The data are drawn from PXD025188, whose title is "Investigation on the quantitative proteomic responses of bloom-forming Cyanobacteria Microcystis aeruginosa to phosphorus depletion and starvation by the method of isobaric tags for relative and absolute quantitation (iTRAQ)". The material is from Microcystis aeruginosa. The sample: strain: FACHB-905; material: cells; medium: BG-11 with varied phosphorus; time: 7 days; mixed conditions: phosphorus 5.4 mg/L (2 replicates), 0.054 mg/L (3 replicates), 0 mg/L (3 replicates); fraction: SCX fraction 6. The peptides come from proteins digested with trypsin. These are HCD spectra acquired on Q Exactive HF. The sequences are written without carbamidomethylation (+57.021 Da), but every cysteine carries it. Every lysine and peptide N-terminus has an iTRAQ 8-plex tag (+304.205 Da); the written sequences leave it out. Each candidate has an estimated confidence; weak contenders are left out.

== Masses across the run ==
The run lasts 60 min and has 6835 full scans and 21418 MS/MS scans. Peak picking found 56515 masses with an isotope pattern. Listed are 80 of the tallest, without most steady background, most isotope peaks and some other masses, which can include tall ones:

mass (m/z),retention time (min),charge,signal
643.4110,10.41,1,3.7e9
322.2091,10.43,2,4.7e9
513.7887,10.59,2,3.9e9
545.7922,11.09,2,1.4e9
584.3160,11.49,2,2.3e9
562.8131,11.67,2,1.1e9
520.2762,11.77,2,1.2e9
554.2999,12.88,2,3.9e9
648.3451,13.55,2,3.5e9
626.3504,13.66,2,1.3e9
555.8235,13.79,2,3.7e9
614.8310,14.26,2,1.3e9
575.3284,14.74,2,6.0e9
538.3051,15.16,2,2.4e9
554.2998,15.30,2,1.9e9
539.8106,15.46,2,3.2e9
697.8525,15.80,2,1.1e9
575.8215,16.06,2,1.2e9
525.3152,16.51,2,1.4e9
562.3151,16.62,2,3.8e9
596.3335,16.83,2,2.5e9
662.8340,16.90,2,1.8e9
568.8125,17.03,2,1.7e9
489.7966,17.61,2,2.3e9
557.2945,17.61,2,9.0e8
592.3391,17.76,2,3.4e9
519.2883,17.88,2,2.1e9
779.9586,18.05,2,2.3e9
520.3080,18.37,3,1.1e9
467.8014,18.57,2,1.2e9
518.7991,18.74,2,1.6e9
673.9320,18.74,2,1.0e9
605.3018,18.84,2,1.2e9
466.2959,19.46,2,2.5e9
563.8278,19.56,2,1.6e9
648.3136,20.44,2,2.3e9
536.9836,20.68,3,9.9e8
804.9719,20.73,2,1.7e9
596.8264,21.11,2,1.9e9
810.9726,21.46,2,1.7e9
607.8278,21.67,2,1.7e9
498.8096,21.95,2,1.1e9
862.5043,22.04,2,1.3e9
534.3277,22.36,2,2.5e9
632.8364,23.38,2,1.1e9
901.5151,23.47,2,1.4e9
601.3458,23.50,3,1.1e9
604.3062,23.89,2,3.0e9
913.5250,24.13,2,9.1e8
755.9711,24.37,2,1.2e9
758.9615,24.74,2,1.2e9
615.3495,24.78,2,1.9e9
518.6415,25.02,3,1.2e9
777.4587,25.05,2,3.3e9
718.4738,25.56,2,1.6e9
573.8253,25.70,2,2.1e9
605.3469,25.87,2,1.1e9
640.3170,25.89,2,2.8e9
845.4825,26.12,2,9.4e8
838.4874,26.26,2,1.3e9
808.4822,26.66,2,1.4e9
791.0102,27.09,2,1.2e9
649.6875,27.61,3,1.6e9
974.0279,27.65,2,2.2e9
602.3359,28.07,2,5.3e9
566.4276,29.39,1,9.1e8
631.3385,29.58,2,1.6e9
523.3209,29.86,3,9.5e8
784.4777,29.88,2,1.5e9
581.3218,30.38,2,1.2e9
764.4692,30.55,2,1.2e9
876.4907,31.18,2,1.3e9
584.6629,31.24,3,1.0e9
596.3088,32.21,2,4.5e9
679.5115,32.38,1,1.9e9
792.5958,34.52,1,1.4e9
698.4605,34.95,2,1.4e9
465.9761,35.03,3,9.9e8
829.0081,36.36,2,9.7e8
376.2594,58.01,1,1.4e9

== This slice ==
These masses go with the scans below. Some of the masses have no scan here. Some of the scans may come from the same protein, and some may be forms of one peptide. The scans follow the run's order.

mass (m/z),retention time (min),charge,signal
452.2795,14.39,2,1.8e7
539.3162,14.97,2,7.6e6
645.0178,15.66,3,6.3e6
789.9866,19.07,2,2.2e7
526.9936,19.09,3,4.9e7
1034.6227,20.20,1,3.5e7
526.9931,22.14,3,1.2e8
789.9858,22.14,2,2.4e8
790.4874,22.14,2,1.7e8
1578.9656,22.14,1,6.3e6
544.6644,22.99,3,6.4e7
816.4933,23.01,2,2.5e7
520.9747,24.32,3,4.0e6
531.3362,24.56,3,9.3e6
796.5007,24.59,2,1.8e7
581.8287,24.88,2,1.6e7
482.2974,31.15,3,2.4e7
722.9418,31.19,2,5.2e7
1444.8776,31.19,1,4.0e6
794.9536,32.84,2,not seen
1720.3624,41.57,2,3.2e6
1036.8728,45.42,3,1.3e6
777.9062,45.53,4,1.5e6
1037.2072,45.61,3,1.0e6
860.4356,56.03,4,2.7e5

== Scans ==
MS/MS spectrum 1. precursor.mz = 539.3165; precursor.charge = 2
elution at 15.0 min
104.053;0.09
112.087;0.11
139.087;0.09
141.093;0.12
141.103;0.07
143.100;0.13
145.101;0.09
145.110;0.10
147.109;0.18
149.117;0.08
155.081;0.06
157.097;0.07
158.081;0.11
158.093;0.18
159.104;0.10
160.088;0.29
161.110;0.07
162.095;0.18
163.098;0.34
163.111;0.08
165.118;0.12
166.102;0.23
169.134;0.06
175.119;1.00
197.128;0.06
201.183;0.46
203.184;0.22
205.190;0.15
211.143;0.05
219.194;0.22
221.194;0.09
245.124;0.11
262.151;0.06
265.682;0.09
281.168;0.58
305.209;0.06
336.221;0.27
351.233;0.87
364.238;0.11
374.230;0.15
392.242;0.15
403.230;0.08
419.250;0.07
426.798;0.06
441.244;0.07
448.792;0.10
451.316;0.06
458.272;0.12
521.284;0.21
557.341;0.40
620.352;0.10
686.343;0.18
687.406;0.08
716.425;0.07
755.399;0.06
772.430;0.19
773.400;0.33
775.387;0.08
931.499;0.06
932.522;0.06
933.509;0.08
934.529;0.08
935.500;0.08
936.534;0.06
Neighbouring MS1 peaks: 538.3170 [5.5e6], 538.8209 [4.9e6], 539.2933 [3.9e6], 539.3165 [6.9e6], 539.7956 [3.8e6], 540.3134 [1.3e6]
Marked peaks:
- 112.087: immonium R-NH3
- 158.093: y1-NH3
- 175.119: y1
- 245.124: y2-NH3
- 262.151: y2
- 441.244: y4-NH3
- 458.272: y4
- 521.284: b2
- 557.341: y5
- 620.352: b3
Top hit: TDVPVSR 0.90
Protein: Elongation factor 4 (lepA, B0JQT7)

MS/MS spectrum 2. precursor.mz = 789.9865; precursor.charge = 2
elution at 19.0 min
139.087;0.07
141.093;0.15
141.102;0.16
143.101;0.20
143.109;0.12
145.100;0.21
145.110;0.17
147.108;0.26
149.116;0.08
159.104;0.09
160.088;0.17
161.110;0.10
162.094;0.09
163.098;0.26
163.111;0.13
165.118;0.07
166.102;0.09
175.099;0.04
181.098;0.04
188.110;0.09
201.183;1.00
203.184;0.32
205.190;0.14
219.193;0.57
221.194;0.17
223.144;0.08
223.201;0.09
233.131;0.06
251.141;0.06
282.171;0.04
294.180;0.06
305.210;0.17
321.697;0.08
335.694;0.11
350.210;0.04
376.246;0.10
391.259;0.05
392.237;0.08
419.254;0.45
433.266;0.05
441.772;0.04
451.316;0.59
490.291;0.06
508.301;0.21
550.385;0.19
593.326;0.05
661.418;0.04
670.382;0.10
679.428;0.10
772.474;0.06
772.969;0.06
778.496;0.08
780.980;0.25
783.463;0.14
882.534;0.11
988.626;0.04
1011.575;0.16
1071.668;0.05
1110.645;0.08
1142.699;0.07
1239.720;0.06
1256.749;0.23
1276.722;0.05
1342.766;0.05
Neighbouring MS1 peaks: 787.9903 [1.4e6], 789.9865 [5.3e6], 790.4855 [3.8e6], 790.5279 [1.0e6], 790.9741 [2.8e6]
Marked peaks:
- 305.210: tag ion
- 391.259: a1
- 419.254: b1
- 451.316: y1
- 490.291: b2
- 550.385: y2
- 661.418: y3-H2O
- 670.382: b4-H2O
- 679.428: y3
- 778.496: y4
- 780.980: precursor-H2O^2+
- 783.463: b5-H2O
- 882.534: b6-H2O
- 988.626: y6
- 1011.575: b7-H2O
- 1071.668: y7-H2O
- 1110.645: b8-H2O
- 1142.699: y8-H2O
Top hit: NATPLVEVK 0.99
Protein: Small ribosomal subunit protein uS7 (rpsG, B0JSE2)

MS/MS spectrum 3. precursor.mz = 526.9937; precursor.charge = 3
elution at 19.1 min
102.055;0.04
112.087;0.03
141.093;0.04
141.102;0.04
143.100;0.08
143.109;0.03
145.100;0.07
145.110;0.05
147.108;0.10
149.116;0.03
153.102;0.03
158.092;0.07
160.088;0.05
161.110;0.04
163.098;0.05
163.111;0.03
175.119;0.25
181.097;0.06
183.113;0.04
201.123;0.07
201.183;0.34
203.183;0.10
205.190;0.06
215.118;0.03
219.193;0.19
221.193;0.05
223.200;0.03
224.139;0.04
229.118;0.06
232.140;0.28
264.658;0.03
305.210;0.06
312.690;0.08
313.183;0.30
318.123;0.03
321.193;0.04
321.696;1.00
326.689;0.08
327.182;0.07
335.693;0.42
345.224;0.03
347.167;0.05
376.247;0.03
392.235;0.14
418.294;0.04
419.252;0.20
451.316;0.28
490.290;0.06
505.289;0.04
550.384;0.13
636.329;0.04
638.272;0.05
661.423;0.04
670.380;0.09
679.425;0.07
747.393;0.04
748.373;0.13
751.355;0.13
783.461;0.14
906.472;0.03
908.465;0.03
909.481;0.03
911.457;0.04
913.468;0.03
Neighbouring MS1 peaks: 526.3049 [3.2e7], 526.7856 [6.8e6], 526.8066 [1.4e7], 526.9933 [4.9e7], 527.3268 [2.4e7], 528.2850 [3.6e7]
The same neutral mass as scan 2, at another charge and at about the same time. Recurring here: that scan's b1, b2, y1, y2 and y3.
Marked peaks:
- 102.055: immonium E
- 305.210: tag ion
- 419.252: b1
- 451.316: y1
- 490.290: b2
- 550.384: y2
- 670.380: b4-H2O
- 679.425: y3
- 783.461: b5-H2O
Top hit: NATPLVEVK 0.95
Protein: Small ribosomal subunit protein uS7 (rpsG, B0JSE2)

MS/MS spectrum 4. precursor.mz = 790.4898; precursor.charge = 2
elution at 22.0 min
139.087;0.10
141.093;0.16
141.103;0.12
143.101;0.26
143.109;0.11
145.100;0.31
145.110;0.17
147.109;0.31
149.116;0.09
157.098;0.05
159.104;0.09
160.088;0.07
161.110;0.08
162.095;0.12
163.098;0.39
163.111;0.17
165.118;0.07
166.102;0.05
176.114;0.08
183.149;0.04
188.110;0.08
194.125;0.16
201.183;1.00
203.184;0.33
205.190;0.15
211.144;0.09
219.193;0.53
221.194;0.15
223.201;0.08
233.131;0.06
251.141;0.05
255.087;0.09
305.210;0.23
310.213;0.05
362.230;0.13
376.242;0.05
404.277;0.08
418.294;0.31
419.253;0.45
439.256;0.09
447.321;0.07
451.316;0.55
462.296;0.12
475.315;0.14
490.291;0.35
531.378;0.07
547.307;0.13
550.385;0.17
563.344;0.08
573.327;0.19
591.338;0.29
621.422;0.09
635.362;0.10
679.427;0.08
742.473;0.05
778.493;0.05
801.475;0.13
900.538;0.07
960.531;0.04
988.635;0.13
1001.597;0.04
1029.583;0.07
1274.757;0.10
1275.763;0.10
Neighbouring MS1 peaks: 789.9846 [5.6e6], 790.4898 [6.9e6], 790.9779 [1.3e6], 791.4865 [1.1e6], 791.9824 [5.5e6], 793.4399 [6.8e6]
Marked peaks:
- 305.210: tag ion
- 310.213: int(PLV)
- 419.253: b1
- 439.256: int(PLVE)
- 451.316: y1
- 462.296: a2
- 490.291: b2
- 550.385: y2
- 563.344: a3
- 573.327: b3-H2O
- 591.338: b3
- 679.427: y3
- 778.493: y4
- 801.475: b5
- 900.538: b6
- 988.635: y6
- 1029.583: b7
Top hit: NATPLVEVK with an M+1 precursor 0.99
Protein: Small ribosomal subunit protein uS7 (rpsG, B0JSE2)

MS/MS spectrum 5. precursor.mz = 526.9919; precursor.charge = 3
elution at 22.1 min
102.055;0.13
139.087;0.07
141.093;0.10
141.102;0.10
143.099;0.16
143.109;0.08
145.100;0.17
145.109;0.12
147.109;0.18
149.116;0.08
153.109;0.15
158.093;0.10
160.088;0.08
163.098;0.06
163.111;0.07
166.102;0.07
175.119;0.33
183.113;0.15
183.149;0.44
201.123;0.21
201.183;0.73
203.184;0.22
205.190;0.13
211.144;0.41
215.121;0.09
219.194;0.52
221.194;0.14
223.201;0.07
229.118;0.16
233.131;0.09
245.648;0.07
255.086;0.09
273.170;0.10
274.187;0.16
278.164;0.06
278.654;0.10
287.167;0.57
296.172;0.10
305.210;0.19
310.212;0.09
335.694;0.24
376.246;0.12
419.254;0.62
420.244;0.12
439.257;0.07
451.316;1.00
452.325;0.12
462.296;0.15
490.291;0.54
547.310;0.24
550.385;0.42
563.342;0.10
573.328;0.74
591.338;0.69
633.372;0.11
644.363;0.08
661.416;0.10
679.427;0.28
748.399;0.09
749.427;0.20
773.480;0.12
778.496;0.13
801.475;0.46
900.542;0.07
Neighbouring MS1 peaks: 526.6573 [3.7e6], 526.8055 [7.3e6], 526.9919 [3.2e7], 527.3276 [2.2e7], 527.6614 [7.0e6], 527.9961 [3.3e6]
The same neutral mass as scan 2, in a different charge state, but 3 min later. The peaks in common include that scan's b1, b2, y1, y2, y3 and y4.
Marked peaks:
- 102.055: immonium E
- 305.210: tag ion
- 310.212: int(PLV)
- 419.254: b1
- 451.316: y1
- 462.296: a2
- 490.291: b2
- 550.385: y2
- 563.342: a3
- 573.328: b3-H2O
- 591.338: b3
- 661.416: y3-H2O
- 679.427: y3
- 773.480: a5
- 778.496: y4
- 801.475: b5
- 900.542: b6
Top hit: NATPLVEVK 0.99
Protein: Small ribosomal subunit protein uS7 (rpsG, B0JSE2)

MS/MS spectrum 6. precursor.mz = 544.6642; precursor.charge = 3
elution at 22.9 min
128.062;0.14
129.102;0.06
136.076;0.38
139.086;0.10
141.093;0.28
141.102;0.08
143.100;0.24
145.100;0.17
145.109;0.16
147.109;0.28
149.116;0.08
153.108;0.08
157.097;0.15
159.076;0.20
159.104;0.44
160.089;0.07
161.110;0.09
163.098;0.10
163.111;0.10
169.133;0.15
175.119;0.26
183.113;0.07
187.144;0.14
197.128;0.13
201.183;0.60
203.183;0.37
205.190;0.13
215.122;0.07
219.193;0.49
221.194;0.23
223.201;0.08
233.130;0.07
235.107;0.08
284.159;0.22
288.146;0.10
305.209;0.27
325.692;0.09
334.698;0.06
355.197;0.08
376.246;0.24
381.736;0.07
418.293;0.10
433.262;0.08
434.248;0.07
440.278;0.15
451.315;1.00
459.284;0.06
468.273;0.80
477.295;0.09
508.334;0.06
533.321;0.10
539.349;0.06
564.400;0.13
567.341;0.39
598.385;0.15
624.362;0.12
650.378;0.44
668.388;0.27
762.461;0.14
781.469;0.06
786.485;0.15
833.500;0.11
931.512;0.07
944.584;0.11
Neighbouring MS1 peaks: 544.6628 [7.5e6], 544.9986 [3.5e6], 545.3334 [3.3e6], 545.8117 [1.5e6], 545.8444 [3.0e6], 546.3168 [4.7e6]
Marked peaks:
- 136.076: immonium Y
- 305.209: tag ion
- 381.736: y4-H2O^2+
- 440.278: a1
- 451.315: y1
- 468.273: b1
- 533.321: y7^2+
- 539.349: a2
- 564.400: y2
- 567.341: b2
- 650.378: b3-H2O
- 668.388: b3
- 762.461: y4-H2O
- 781.469: b4
- 833.500: y5-H2O
Top hit: YVTLADTIK 0.99
Protein: ATP synthase subunit beta (atpD, B0JFM7)

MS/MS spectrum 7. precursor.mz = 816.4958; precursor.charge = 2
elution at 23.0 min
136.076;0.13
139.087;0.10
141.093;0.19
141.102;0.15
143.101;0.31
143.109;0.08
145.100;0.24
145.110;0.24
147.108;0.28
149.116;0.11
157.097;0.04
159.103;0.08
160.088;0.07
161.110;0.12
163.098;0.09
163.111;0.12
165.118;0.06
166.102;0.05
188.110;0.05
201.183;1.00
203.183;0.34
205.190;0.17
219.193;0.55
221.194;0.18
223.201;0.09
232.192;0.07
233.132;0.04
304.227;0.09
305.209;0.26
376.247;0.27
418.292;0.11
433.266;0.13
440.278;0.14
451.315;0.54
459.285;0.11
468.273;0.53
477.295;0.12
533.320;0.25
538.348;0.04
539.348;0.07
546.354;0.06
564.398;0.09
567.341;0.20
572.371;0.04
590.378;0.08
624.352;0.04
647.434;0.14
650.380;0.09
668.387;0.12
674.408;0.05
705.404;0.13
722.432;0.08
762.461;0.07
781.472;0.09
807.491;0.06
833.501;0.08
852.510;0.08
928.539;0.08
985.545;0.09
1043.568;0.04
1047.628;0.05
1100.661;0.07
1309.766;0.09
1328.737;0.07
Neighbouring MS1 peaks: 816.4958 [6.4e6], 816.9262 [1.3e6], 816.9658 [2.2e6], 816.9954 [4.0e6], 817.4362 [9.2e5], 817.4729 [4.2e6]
Same neutral mass as scan 6, in a different charge state and at about the same time. The peaks in common include that scan's b1, b2, b3, b4, y1, y2 and y7^2+.
Marked peaks:
- 136.076: immonium Y
- 305.209: tag ion
- 440.278: a1
- 451.315: y1
- 468.273: b1
- 533.320: y7^2+
- 539.348: a2
- 564.398: y2
- 567.341: b2
- 647.434: y3-H2O
- 650.380: b3-H2O
- 668.387: b3
- 762.461: y4-H2O
- 781.472: b4
- 807.491: precursor-H2O^2+
- 833.501: y5-H2O
- 852.510: b5
- 1047.628: y7-H2O
Top hit: YVTLADTIK 0.99
Protein: ATP synthase subunit beta (atpD, B0JFM7)

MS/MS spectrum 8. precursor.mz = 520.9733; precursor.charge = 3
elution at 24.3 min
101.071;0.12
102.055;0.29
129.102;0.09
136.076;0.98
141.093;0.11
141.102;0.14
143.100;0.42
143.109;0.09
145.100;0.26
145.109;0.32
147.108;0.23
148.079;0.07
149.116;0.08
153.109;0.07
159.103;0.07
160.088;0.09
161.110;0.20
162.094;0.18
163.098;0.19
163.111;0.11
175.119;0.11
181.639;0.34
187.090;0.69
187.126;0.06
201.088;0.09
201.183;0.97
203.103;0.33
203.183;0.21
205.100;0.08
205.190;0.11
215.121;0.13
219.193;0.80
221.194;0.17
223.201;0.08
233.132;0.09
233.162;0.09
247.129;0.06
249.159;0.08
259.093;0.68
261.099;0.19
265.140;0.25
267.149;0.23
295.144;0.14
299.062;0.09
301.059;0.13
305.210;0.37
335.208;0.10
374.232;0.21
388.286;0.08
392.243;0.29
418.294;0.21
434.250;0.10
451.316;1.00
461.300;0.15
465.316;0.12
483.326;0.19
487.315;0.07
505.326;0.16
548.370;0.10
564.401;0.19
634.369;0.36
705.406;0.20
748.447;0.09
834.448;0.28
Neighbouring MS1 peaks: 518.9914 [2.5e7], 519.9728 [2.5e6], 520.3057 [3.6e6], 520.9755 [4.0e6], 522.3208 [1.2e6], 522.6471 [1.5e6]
Marked peaks:
- 102.055: immonium E
- 136.076: immonium Y
- 305.210: tag ion
- 392.243: b1
- 451.316: y1
- 487.315: b2-H2O
- 505.326: b2
- 564.401: y2
- 634.369: b3
- 705.406: b4
- 834.448: b5
Top hit: SIEAEYLK 0.99
Protein: Large ribosomal subunit protein bL19 (rplS, B0JNQ1)

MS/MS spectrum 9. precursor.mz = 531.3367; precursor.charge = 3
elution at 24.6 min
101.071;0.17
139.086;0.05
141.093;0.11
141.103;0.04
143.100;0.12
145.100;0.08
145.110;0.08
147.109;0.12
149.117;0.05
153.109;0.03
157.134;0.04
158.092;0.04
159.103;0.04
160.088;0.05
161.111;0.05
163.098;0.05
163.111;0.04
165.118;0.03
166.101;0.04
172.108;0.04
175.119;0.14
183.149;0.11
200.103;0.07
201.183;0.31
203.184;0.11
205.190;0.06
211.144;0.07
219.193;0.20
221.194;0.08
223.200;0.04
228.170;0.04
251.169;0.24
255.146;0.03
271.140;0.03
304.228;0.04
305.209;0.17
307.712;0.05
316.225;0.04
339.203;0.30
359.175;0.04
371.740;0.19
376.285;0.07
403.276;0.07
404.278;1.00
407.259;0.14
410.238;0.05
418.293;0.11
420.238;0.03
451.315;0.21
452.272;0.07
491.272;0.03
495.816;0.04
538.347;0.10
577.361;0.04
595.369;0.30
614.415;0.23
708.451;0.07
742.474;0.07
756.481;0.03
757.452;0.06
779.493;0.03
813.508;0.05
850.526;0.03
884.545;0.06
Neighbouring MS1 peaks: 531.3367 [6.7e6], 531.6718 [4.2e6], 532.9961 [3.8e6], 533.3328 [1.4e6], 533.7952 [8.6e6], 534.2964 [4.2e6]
Marked peaks:
- 101.071: immonium Q
- 271.140: int(QAA)
- 305.209: tag ion
- 339.203: int(PIQ)
- 376.285: a1
- 404.278: b1
- 410.238: int(PIQA)
- 451.315: y1
- 538.347: y2
- 577.361: y3-H2O
- 595.369: y3
- 614.415: b3
- 708.451: y4
- 742.474: b4
- 779.493: y5
- 813.508: b5
- 850.526: y6
- 884.545: b6
Top hit: VPIQAAIGSK 0.99
Protein: Elongation factor 4 (lepA, B0JQT7)

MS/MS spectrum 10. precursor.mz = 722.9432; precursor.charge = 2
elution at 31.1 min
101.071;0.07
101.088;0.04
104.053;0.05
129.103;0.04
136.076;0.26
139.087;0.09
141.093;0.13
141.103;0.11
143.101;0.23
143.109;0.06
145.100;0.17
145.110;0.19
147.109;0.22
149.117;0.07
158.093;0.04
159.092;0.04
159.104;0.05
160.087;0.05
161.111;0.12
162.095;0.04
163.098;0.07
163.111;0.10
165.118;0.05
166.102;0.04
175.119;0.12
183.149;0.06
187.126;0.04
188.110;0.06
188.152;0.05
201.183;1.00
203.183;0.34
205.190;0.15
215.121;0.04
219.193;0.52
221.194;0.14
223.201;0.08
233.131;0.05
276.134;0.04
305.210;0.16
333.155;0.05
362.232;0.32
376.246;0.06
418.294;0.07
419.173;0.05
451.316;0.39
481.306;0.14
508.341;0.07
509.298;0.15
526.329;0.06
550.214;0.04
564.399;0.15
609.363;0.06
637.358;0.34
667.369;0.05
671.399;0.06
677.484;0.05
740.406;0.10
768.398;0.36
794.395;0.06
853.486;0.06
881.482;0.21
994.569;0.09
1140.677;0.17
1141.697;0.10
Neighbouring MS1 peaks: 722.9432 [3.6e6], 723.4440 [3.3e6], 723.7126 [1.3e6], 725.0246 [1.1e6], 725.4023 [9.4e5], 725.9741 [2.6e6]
Marked peaks:
- 101.071: immonium Q
- 104.053: immonium M
- 305.210: tag ion
- 362.232: b1
- 451.316: y1
- 481.306: a2
- 509.298: b2
- 564.399: y2
- 609.363: a3
- 637.358: b3
- 677.484: y3
- 740.406: a4
- 768.398: b4
- 853.486: a5
- 881.482: b5
- 994.569: b6
Top hit: GFQMILK 0.99
Protein: ATP synthase subunit beta (atpD, B0JFM7)

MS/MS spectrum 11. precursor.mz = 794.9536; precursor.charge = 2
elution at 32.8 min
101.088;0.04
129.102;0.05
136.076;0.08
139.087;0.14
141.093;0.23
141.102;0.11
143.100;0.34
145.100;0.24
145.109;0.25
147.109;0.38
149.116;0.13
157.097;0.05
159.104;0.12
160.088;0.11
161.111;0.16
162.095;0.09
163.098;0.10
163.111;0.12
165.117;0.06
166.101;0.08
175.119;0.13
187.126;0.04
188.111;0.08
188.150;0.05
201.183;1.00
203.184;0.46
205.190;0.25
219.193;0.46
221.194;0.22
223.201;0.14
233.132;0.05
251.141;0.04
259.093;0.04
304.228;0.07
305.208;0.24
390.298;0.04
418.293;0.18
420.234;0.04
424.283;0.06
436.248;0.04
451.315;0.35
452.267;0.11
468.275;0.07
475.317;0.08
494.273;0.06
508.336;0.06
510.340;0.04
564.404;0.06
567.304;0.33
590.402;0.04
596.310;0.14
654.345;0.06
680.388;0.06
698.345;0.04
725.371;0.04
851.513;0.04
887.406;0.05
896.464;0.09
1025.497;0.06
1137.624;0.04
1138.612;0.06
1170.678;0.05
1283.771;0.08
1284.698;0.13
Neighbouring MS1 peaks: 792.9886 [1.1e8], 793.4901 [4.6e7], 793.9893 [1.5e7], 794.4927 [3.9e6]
Marked peaks:
- 305.208: tag ion
- 424.283: a1
- 451.315: y1
- 564.404: y2
- 567.304: b2
- 680.388: b3
- 896.464: b5
- 1025.497: b6
- 1137.624: y7
Top hit: FDLTDELK 0.90
Protein: Putative restriction endonuclease domain-containing protein (MAE_59320, B0JJ46)

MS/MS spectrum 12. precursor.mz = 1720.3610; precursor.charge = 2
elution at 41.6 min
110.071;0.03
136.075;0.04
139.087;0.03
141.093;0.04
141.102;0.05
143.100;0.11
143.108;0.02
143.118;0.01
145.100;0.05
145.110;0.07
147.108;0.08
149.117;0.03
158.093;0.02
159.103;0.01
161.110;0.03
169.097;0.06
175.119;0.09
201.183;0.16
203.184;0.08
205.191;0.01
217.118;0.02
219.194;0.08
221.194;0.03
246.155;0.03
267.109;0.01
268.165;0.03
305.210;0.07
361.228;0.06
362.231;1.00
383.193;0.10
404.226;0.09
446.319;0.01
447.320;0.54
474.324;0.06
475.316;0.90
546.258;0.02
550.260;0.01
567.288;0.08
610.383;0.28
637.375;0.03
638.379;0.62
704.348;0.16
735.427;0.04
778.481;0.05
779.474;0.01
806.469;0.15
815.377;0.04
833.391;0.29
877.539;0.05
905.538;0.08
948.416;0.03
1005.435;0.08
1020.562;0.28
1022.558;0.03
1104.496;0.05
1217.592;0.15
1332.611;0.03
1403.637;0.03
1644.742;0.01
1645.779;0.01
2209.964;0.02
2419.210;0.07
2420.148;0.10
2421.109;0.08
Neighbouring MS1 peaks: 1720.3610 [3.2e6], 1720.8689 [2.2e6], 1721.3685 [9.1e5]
Marked peaks:
- 110.071: immonium H
- 136.075: immonium Y
- 141.102: int(PA-CO)
- 158.093: y1-NH3
- 169.097: int(PA)
- 175.119: y1
- 246.155: y2
- 267.109: int(EH)
- 268.165: int(PAV)
- 305.210: tag ion
- 362.231: b1
- 383.193: int(PAVD)
- 404.226: y4
- 447.320: a2
- 475.316: b2
- 550.260: y5-NH3
- 567.288: y5
- 610.383: a3
- 638.379: b3
- 704.348: y6
- 735.427: b4
- 806.469: b5
- 815.377: y7-H2O
- 833.391: y7
- 877.539: a6
- 905.538: b6
- 948.416: y8
- 1005.435: y9
- 1020.562: b7
- 1104.496: y10
- 1217.592: y11
- 1332.611: y12
- 1403.637: y13
- 1645.779: y15
- 2209.964: y21
- 2420.148: y23
Top hit: GIYPAVDPLGSTSTMLQ[+0.9840]ADIVGDEHYGTAR 0.85; GIYPAVDPLGSTSTMLQADIVGDEHYGTAR with an M+1 precursor 0.10
A deamidated peptide is hard to tell from a heavier isotope of the unmodified one.
Protein: ATP synthase subunit beta (atpD, B0JFM7)

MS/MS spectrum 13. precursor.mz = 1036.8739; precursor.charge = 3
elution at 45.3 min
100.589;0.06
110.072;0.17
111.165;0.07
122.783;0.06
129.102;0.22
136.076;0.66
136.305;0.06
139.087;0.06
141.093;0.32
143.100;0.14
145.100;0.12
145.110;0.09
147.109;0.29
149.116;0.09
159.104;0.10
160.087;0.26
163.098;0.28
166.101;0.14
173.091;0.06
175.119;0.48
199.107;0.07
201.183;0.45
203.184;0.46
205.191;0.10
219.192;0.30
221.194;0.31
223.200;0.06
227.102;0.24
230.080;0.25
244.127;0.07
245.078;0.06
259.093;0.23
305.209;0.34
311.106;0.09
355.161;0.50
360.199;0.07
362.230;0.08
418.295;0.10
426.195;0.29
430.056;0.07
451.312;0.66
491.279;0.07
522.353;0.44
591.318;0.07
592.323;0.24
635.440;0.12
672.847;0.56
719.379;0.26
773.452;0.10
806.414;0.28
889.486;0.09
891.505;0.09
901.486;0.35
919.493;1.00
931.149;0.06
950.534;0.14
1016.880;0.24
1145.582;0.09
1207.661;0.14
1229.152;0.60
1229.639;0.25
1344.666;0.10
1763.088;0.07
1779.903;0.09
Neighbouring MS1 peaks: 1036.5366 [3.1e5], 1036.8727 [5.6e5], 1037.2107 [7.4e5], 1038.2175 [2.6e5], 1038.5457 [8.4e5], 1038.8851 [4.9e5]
Marked peaks:
- 136.076: immonium Y
- 244.127: int(VGS)
- 305.209: tag ion
- 362.230: b1
- 426.195: int(PEQA)
- 451.312: y1
- 491.279: b2
- 522.353: y2
- 635.440: y3
- 719.379: b4
- 806.414: b5
- 901.486: b6-H2O
- 919.493: b6
- 950.534: y6
- 1145.582: b8
- 1207.661: y9
- 1344.666: b10
Top hit: GELDSLPEQAFYM[+15.9949]VGSIDEAIAK with an M+1 precursor 0.99
Protein: ATP synthase subunit beta (atpD, B0JFM7)

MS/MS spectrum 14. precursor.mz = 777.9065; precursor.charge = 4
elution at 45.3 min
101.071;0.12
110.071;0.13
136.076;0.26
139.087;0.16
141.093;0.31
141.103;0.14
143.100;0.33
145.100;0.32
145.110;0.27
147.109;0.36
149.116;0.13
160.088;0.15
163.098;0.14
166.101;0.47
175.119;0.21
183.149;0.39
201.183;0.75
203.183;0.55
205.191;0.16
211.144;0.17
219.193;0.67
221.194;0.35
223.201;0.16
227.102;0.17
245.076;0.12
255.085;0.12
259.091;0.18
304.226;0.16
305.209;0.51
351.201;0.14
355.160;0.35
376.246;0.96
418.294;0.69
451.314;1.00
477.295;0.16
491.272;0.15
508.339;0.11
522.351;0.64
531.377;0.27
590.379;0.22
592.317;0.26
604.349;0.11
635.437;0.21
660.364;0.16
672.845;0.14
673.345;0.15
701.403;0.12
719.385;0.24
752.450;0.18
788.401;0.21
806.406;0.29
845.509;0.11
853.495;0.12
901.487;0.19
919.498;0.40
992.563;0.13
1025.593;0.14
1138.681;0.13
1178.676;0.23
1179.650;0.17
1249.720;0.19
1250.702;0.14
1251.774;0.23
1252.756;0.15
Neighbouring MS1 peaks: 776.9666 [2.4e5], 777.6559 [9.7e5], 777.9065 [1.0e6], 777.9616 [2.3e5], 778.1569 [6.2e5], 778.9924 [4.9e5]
Marked peaks:
- 101.071: immonium Q
- 136.076: immonium Y
- 305.209: tag ion
- 355.160: int(PEQ)
- 451.314: y1
- 491.272: b2
- 522.351: y2
- 604.349: b3
- 635.437: y3
- 719.385: b4
- 788.401: b5-H2O
- 806.406: b5
- 901.487: b6-H2O
- 919.498: b6
Top hit: GELDSLPEQAFYM[+15.9949]VGSIDEAIAK with an M+1 precursor 0.90
Protein: ATP synthase subunit beta (atpD, B0JFM7)

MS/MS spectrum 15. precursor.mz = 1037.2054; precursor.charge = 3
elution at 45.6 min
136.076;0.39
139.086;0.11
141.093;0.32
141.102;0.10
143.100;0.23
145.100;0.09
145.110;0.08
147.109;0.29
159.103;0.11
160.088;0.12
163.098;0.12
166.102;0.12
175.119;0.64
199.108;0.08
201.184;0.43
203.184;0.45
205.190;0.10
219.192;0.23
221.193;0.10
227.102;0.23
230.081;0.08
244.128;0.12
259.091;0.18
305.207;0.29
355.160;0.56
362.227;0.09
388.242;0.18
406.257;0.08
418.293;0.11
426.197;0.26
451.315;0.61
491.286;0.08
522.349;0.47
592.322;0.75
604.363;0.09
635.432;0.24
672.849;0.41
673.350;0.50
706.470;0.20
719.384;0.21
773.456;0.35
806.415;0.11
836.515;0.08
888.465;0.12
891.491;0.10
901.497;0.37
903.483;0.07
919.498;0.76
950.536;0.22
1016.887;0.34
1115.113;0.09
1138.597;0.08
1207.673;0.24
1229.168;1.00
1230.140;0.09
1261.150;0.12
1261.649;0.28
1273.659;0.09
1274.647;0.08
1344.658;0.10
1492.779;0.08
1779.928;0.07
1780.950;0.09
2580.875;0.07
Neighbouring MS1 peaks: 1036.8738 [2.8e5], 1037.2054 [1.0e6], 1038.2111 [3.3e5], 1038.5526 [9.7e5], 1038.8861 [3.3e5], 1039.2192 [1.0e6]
Marked peaks:
- 136.076: immonium Y
- 244.128: int(VGS)
- 355.160: int(PEQ)
- 362.227: b1
- 426.197: int(PEQA)
- 451.315: y1
- 491.286: b2
- 522.349: y2
- 604.363: b3
- 635.432: y3
- 706.470: y4
- 719.384: b4
- 806.415: b5
- 901.497: b6-H2O
- 919.498: b6
- 950.536: y6
- 1207.673: y9
- 1273.659: b9
Top hit: GELDSLPEQAFYM[+15.9949]VGSIDEAIAK with an M+2 precursor 0.98
Protein: ATP synthase subunit beta (atpD, B0JFM7)

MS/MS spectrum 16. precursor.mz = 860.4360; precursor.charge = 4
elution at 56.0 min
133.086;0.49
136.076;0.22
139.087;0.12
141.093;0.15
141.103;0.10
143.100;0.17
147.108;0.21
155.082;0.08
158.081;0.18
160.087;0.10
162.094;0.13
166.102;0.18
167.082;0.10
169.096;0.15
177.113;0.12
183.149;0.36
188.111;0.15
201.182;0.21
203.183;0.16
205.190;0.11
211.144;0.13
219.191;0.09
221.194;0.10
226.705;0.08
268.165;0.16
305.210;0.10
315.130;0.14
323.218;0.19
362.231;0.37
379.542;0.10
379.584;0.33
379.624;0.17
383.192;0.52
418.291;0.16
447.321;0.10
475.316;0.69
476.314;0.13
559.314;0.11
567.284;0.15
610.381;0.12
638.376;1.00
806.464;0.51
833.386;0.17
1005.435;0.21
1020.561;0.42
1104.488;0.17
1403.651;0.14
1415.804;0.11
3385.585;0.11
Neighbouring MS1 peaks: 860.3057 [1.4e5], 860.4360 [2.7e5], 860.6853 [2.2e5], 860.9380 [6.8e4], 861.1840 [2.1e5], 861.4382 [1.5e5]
Against scan 12, the neutral mass is about 0.99 Da lighter. The peaks in common include that scan's b3, b5, b7, y5, y7, y9, y10 and y13.
Marked peaks:
- 136.076: immonium Y
- 141.103: int(PA-CO)
- 169.096: int(PA)
- 183.149: int(PL-CO)
- 211.144: int(PL)
- 268.165: int(PAV)
- 305.210: tag ion
- 315.130: int(QAD)
- 362.231: b1
- 383.192: int(PAVD)
- 447.321: a2
- 475.316: b2
- 567.284: y5
- 610.381: a3
- 638.376: b3
- 806.464: b5
- 833.386: y7
- 1005.435: y9
- 1020.561: b7
- 1104.488: y10
- 1403.651: y13
Top hit: GIYPAVDPLGSTSTMLQADIVGDEHYGTAR 0.90
Protein: ATP synthase subunit beta (atpD, B0JFM7)

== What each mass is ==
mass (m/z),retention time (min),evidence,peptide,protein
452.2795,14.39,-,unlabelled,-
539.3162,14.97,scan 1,TDVPVSR,lepA
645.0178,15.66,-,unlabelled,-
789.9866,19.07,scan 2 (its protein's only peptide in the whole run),NATPLVEVK,rpsG (rests on one peptide)
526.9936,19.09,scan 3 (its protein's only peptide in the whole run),NATPLVEVK,rpsG (rests on one peptide)
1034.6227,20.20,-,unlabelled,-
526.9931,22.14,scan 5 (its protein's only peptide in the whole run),NATPLVEVK,rpsG (rests on one peptide)
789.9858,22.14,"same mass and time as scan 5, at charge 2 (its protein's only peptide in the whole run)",NATPLVEVK,rpsG (rests on one peptide)
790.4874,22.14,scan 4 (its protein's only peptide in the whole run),NATPLVEVK with an M+1 precursor,rpsG (rests on one peptide)
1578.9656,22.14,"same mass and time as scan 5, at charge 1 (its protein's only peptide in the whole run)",NATPLVEVK,rpsG (rests on one peptide)
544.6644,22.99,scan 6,YVTLADTIK,atpD
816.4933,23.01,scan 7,YVTLADTIK,atpD
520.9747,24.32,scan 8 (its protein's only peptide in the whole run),SIEAEYLK,rplS (rests on one peptide)
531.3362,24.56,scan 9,VPIQAAIGSK,lepA
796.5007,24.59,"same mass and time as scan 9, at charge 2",VPIQAAIGSK,lepA
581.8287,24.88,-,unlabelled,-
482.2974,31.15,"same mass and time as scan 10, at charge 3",GFQMILK,atpD
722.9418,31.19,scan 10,GFQMILK,atpD
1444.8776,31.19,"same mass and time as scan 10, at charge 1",GFQMILK,atpD
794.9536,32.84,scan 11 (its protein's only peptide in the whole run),FDLTDELK,Putative restriction endonuclease domain-containing protein (B0JJ46) (rests on one peptide)
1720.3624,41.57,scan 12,GIYPAVDPLGSTSTMLQ[+0.9840]ADIVGDEHYGTAR,atpD
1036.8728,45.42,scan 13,GELDSLPEQAFYM[+15.9949]VGSIDEAIAK with an M+1 precursor,atpD
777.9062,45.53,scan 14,GELDSLPEQAFYM[+15.9949]VGSIDEAIAK with an M+1 precursor,atpD
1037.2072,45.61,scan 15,GELDSLPEQAFYM[+15.9949]VGSIDEAIAK with an M+2 precursor,atpD
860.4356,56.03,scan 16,GIYPAVDPLGSTSTMLQADIVGDEHYGTAR,atpD

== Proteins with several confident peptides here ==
- Scans 1 and 9: 2 peptides of Elongation factor 4 (lepA, B0JQT7). These scans cover residues 2-8 and 532-541 of its 603 residues.
- Scans 6, 7, 10, 12, 13, 14, 15 and 16: 4 peptides of ATP synthase subunit beta (atpD, B0JFM7). These scans cover residues 349-378 and 437-475 of its 482 residues.